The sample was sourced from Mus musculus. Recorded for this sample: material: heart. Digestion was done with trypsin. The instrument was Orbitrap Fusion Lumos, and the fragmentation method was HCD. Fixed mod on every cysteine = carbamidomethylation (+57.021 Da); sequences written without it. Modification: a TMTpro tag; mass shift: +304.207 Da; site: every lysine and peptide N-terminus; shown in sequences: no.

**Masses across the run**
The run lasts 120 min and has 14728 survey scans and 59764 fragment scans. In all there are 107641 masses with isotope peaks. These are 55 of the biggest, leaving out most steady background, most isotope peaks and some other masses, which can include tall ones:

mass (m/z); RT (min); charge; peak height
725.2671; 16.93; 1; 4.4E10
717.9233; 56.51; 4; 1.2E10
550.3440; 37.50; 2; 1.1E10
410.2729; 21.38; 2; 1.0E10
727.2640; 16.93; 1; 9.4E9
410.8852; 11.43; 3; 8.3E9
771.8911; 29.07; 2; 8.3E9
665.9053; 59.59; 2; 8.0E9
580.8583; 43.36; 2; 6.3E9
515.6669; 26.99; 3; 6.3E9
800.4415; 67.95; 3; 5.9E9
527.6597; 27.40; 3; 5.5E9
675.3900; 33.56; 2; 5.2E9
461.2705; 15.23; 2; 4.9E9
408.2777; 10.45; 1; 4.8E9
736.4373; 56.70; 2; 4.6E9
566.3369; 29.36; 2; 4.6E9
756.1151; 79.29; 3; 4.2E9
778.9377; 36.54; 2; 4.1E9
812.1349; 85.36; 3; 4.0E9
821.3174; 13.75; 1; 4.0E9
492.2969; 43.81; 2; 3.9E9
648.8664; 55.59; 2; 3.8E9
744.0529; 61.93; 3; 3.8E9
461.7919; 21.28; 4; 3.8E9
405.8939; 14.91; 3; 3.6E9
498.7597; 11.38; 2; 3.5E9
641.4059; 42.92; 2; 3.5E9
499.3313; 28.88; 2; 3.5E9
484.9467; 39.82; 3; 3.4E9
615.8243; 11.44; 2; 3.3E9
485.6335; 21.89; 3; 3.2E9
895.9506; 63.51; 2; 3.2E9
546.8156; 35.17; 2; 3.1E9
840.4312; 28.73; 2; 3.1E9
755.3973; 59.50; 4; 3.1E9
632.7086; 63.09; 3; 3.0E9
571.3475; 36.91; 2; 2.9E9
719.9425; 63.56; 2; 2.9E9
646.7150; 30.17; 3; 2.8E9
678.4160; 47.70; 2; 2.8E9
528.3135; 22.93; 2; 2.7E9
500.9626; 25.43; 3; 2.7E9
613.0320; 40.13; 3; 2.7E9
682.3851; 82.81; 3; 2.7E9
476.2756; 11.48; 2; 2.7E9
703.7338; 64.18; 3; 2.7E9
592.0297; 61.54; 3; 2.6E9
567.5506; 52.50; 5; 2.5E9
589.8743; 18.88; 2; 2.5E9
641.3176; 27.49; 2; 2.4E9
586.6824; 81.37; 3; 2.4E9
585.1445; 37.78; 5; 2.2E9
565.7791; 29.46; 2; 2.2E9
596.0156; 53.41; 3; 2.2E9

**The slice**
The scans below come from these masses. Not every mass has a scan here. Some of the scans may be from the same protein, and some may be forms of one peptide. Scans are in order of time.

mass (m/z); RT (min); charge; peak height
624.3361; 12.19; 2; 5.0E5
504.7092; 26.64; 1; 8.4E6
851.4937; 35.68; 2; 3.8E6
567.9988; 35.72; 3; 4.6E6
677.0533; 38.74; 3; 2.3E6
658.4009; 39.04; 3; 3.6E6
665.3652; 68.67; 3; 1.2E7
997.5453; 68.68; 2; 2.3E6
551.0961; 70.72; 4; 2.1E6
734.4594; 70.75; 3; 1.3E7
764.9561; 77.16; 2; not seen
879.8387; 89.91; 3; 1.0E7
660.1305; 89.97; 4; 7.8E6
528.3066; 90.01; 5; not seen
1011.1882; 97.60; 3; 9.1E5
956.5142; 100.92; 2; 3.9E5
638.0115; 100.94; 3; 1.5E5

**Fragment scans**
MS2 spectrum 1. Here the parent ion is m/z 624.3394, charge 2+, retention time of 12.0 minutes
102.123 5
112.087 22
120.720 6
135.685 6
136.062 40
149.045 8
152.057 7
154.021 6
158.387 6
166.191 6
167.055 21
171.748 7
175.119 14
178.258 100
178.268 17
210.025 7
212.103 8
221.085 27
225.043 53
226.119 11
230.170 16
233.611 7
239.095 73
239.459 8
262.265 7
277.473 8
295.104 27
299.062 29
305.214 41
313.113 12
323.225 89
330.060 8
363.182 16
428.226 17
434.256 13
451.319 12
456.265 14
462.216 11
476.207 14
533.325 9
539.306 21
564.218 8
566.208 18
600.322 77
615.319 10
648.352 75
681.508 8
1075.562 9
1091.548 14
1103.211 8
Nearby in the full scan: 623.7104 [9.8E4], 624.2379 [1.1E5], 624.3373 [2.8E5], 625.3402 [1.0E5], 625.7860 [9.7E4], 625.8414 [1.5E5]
Proposed peptide: EVDPDGRR (0.85)
Fragment annotation: 600.322 -> y5, 648.352 -> b3, 305.214 -> cleaved tag, 112.087 -> imm. R-NH3, 175.119 -> y1, 434.256 -> b1, 533.325 -> b2

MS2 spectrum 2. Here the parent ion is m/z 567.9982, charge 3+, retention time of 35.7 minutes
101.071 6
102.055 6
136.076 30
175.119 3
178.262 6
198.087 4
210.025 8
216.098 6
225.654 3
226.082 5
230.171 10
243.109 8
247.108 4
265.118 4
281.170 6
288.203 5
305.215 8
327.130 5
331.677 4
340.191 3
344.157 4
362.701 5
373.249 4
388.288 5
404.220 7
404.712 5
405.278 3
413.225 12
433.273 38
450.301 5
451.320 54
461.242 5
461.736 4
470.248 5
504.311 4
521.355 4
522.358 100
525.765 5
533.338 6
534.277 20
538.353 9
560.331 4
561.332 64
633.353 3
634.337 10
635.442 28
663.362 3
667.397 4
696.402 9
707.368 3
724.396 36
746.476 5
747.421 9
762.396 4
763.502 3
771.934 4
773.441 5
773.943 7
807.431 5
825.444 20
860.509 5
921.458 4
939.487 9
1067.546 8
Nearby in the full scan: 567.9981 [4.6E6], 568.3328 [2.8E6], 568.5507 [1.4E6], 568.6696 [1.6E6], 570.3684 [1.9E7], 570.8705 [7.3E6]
Proposed peptide: QQYTNQLAK (0.99)
Fragment annotation: 522.358 -> y2, 561.332 -> b2, 451.320 -> y1, 433.273 -> b1, 724.396 -> b3, 136.076 -> imm. Y, 635.442 -> y3, 825.444 -> b4, 696.402 -> a3, 939.487 -> b5, 1067.546 -> b6, 305.215 -> cleaved tag, 243.109 -> NQ internal, 216.098 -> TN internal, 101.071 -> imm. Q, 533.338 -> a2, 807.431 -> b4-H2O, 860.509 -> y5-NH3, 746.476 -> y4-NH3, 247.108 -> YT-H2O internal, 265.118 -> YT internal, 198.087 -> TN-H2O internal, 344.157 -> TNQ internal, 405.278 -> a1, 763.502 -> y4, 707.368 -> b3-NH3

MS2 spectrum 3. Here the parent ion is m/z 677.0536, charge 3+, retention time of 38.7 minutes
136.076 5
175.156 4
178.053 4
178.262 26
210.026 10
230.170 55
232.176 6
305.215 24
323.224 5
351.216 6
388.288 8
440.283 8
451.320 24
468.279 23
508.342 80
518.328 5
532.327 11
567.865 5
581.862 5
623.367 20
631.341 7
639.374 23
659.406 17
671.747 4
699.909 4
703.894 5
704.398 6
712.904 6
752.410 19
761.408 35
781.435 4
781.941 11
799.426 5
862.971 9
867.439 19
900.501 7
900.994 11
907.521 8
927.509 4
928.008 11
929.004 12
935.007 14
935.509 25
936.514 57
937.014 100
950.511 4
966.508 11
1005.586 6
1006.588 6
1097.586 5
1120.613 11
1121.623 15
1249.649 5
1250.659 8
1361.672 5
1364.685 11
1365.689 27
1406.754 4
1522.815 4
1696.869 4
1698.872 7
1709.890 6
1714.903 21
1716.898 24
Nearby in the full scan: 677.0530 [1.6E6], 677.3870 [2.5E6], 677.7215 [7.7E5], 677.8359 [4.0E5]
Proposed peptide: YYKVDEN(deam)GK (0.99)
Fragment annotation: 508.342 -> y2, 761.408 -> b7++, 305.215 -> cleaved tag, 451.320 -> y1, 468.279 -> b1, 639.374 -> b5++, 623.367 -> y3, 867.439 -> y5, 752.410 -> y4, 966.508 -> y6, 532.327 -> b3++, 440.283 -> a1, 631.341 -> b2, 704.398 -> b6++ iso1, 581.862 -> b4++, 136.076 -> imm. Y, 703.894 -> b6++, 781.435 -> y8++, 699.909 -> y7++

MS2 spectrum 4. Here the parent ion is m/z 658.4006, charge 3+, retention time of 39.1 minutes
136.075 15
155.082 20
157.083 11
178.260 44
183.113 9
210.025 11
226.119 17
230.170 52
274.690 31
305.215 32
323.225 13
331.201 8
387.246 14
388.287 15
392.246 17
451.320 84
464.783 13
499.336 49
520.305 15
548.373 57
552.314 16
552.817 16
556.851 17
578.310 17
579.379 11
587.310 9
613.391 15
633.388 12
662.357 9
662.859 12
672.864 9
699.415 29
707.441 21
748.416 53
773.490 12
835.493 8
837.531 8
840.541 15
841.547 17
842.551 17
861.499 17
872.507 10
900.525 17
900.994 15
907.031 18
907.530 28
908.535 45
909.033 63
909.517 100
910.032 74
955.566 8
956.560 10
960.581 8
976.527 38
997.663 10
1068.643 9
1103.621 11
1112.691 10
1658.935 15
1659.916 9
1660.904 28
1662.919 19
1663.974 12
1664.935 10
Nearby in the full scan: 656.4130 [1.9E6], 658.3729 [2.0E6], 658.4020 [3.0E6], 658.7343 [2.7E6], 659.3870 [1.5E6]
Proposed peptide: SQLDIN(deam)NKK (0.99)
Fragment annotation: 451.320 -> y1, 748.416 -> b4, 499.336 -> y3++, 976.527 -> b6, 305.215 -> cleaved tag, 556.851 -> y4++, 861.499 -> b5, 392.246 -> b1, 520.305 -> b2, 613.391 -> y5++, 633.388 -> b3, 1112.691 -> y4, 997.663 -> y3

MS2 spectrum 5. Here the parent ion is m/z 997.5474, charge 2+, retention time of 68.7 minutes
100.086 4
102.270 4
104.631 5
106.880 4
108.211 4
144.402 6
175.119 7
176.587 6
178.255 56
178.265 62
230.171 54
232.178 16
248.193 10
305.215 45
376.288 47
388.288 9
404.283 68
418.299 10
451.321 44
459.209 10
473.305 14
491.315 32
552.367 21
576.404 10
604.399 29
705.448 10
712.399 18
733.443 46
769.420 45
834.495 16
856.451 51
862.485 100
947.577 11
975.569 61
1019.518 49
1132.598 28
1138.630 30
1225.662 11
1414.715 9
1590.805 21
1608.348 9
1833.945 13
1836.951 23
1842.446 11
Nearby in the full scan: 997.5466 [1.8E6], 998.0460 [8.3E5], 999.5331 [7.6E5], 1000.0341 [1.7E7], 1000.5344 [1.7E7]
Proposed peptide: VSLEEIYSGCTK (0.99)
Fragment annotation: 862.485 -> b5, 404.283 -> b1, 975.569 -> b6, 856.451 -> y5, 1019.518 -> y6, 376.288 -> a1, 733.443 -> b4, 305.215 -> cleaved tag, 769.420 -> y4, 451.321 -> y1, 491.315 -> b2, 1138.630 -> b7, 604.399 -> b3, 1132.598 -> y7, 552.367 -> y2, 1590.805 -> y11, 712.399 -> y3, 834.495 -> a5, 473.305 -> b2-H2O, 1225.662 -> b8, 947.577 -> a6, 576.404 -> a3, 705.448 -> a4, 459.209 -> SLEE internal

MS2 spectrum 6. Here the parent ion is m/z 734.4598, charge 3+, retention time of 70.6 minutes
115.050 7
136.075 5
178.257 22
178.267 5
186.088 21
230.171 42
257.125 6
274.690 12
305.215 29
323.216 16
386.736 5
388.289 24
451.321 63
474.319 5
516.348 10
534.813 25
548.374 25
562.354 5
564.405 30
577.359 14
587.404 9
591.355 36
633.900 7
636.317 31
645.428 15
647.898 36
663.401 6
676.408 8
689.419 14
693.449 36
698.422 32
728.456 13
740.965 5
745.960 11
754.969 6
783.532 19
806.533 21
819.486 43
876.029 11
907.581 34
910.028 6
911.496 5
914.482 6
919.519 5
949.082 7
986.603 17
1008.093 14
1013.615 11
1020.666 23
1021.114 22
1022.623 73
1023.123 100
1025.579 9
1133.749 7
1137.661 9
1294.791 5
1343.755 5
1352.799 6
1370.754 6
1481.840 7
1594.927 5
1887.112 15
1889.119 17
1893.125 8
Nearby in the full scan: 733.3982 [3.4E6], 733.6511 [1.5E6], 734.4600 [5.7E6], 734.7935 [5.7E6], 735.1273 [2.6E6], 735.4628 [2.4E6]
Proposed peptide: SEDKILTIEIK (0.99)
Fragment annotation: 451.321 -> y1, 819.486 -> b9++, 591.355 -> b5++, 647.898 -> b6++, 693.449 -> y3, 907.581 -> y5, 698.422 -> b7++, 636.317 -> b3, 564.405 -> y2, 305.215 -> cleaved tag, 534.813 -> b4++, 1020.666 -> y6, 806.533 -> y4, 783.532 -> y8++, 689.419 -> b7-H2O++, 728.456 -> parent-H2O+++, 876.029 -> b10++, 745.960 -> b8-H2O++, 1133.749 -> y7, 754.969 -> b8++, 1294.791 -> b6

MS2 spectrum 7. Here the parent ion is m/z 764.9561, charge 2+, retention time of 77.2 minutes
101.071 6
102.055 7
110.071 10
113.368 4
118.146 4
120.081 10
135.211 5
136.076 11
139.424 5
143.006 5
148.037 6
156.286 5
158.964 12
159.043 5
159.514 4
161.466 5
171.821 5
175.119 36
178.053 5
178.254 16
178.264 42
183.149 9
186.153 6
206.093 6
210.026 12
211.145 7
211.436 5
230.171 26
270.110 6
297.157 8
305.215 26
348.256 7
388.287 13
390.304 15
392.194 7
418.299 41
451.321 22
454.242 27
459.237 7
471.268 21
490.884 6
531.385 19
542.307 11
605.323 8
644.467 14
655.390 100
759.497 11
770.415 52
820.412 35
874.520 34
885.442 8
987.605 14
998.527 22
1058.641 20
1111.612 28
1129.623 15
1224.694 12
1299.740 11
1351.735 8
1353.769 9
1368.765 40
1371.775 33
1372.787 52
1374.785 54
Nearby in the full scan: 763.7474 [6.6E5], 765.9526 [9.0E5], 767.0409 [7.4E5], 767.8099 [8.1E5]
Proposed peptide: LLLDDLAPAQR (0.99)
Fragment annotation: 655.390 -> y6, 770.415 -> y7, 418.299 -> b1, 175.119 -> y1, 874.520 -> b5, 1111.612 -> y10, 454.242 -> y4-NH3, 305.215 -> cleaved tag, 998.527 -> y9, 471.268 -> y4, 1058.641 -> b7, 531.385 -> b2, 390.304 -> a1, 987.605 -> b6, 644.467 -> b3, 759.497 -> b4, 542.307 -> y5, 297.157 -> PAQ internal, 885.442 -> y8, 101.071 -> imm. Q

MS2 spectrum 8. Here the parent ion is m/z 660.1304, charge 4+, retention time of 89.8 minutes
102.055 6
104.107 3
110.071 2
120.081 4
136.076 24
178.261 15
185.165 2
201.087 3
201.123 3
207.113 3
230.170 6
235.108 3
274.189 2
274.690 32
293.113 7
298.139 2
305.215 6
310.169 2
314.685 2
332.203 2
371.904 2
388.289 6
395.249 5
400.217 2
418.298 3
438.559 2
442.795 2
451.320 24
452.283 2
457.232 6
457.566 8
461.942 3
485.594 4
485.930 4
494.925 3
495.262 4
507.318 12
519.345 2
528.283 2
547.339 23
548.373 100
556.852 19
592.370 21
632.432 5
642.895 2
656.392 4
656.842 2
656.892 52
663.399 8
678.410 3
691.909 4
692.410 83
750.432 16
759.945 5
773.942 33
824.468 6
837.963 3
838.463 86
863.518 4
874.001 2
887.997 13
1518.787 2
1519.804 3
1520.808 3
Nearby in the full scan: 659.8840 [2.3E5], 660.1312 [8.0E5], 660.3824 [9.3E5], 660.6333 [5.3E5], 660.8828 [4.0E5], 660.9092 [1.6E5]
Proposed peptide: FKEVAEAYEVLSDPK (0.99)
Fragment annotation: 548.373 -> y2, 838.463 -> b9++, 692.410 -> b7++, 656.892 -> b6++, 773.942 -> b8++, 274.690 -> y2++, 451.320 -> y1, 136.076 -> imm. Y, 592.370 -> b5++, 556.852 -> b4++, 750.432 -> y4, 887.997 -> b10++, 507.318 -> b3++, 663.399 -> y3, 293.113 -> YE internal, 305.215 -> cleaved tag, 102.055 -> imm. E, 120.081 -> imm. F, 863.518 -> y5, 235.108 -> AY internal, 207.113 -> AY-CO internal, 201.123 -> LS internal, 201.087 -> AE internal, 332.203 -> y3++, 442.795 -> b2++, 452.283 -> b1

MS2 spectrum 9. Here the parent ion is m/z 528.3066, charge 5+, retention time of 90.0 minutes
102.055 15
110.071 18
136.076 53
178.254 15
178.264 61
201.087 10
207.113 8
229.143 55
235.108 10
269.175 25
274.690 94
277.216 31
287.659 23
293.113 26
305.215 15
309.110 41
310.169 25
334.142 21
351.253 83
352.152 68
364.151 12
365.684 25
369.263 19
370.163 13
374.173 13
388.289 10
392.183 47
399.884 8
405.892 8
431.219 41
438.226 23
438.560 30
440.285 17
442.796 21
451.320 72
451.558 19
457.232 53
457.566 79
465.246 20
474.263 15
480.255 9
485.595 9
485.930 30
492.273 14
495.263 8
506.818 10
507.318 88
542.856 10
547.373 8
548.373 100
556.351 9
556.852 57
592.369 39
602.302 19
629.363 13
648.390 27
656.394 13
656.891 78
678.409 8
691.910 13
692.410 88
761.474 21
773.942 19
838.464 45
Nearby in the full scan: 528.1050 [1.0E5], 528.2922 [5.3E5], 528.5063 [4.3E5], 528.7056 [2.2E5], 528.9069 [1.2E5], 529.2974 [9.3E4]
Same neutral mass as scan 8, in a different charge state and at about the same time. The peaks in common include that scan's b5++, b6++, b7++, b8++, b9++, y1, y2 and y2++.
Proposed peptide: FKEVAEAYEVLSDPK (0.98)
Fragment annotation: 548.373 -> y2, 274.690 -> y2++, 507.318 -> b3++, 692.410 -> b7++, 656.891 -> b6++, 451.320 -> y1, 556.852 -> b4++, 136.076 -> imm. Y, 392.183 -> YEV internal, 838.464 -> b9++, 592.369 -> b5++, 442.796 -> b2++, 773.942 -> b8++, 305.215 -> cleaved tag, 102.055 -> imm. E, 374.173 -> YEV-H2O internal, 364.151 -> EAY internal

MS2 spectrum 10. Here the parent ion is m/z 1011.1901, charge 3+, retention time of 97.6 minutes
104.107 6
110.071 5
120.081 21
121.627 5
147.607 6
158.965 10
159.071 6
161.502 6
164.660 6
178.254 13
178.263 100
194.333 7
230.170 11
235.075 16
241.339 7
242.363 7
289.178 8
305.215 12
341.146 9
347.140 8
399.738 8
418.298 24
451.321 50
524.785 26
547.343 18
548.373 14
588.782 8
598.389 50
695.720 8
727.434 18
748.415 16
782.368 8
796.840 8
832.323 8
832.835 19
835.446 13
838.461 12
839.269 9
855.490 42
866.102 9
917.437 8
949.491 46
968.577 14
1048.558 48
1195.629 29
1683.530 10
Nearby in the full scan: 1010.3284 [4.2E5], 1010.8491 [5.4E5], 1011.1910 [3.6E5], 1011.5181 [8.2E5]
Proposed peptide: no peptide assigned
A peptide near this m/z would explain some peaks: IEGGSSNVFSM(ox)FEQTQIQEFK/3 at m/z 1010.85, with 451.321 -> y1, 547.343 -> b2, 598.389 -> y2, 727.434 -> y3, 748.415 -> b5, 835.446 -> b6, 855.490 -> y4, 949.491 -> b7, 968.577 -> y5, 1048.558 -> b8, 1195.629 -> b9

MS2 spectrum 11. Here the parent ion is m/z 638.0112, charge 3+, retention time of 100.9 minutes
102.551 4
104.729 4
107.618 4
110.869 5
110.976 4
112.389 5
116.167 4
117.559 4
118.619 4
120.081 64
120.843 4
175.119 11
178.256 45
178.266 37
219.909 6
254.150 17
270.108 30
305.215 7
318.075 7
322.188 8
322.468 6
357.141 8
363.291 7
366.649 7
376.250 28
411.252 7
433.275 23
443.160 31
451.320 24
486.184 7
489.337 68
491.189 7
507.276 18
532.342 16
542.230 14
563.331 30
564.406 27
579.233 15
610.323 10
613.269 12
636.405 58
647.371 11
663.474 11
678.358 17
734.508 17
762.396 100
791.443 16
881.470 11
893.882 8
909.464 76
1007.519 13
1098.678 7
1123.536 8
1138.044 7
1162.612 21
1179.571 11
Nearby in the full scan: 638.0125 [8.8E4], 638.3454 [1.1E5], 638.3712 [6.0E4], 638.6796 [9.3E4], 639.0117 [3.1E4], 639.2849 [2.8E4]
Proposed peptide: ALFPGDSEIDQLFR (0.99)
Fragment annotation: 489.337 -> b2, 120.081 -> imm. F, 636.405 -> b3, 563.331 -> y4, 270.108 -> PGD internal, 376.250 -> b1, 678.358 -> y5, 791.443 -> y6, 1007.519 -> y8, 1179.571 -> y10, 175.119 -> y1, 322.188 -> y2, 357.141 -> PGDS internal, 486.184 -> PGDSE internal, 305.215 -> cleaved tag

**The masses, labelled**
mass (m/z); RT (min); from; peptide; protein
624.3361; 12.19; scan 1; EVDPDGRR; Dnm1l
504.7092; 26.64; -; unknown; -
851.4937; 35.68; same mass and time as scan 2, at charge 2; QQYTNQLAK; Stx7
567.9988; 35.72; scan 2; QQYTNQLAK; Stx7
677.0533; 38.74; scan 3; YYKVDEN(deam)GK; Rps27a
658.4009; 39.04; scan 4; SQLDIN(deam)NKK; Dnm1l
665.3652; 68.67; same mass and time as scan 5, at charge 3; VSLEEIYSGCTK; Dnajb4 (or a close relative)
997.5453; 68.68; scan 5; VSLEEIYSGCTK; Dnajb4 (or a close relative)
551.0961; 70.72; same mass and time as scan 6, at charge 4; SEDKILTIEIK; Dnajb4
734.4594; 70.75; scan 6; SEDKILTIEIK; Dnajb4
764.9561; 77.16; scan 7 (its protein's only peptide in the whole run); LLLDDLAPAQR; Mrm1 (rests on one peptide)
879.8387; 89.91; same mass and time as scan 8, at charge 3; FKEVAEAYEVLSDPK; Dnajb4
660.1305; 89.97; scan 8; FKEVAEAYEVLSDPK; Dnajb4
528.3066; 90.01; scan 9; FKEVAEAYEVLSDPK; Dnajb4
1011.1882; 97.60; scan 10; unknown; -
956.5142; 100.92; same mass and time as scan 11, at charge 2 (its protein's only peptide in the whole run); ALFPGDSEIDQLFR; Cdk2 (or a close relative) (rests on one peptide)
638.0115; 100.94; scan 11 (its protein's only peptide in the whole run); ALFPGDSEIDQLFR; Cdk2 (or a close relative) (rests on one peptide)

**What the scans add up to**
- Scans 1 and 4: 2 peptides of Dynamin-1-like protein (Dnm1l, Q8K1M6). These scans cover residues 202-209 and 248-256 of its 736 residues.
- Scans 5, 6, 8 and 9: 3 peptides of DnaJ homolog subfamily B member 4 (Dnajb4, Q9D832). These scans cover residues 45-59, 166-177 and 195-205 of its 337 residues. 1 of the peptides could also come from a close relative.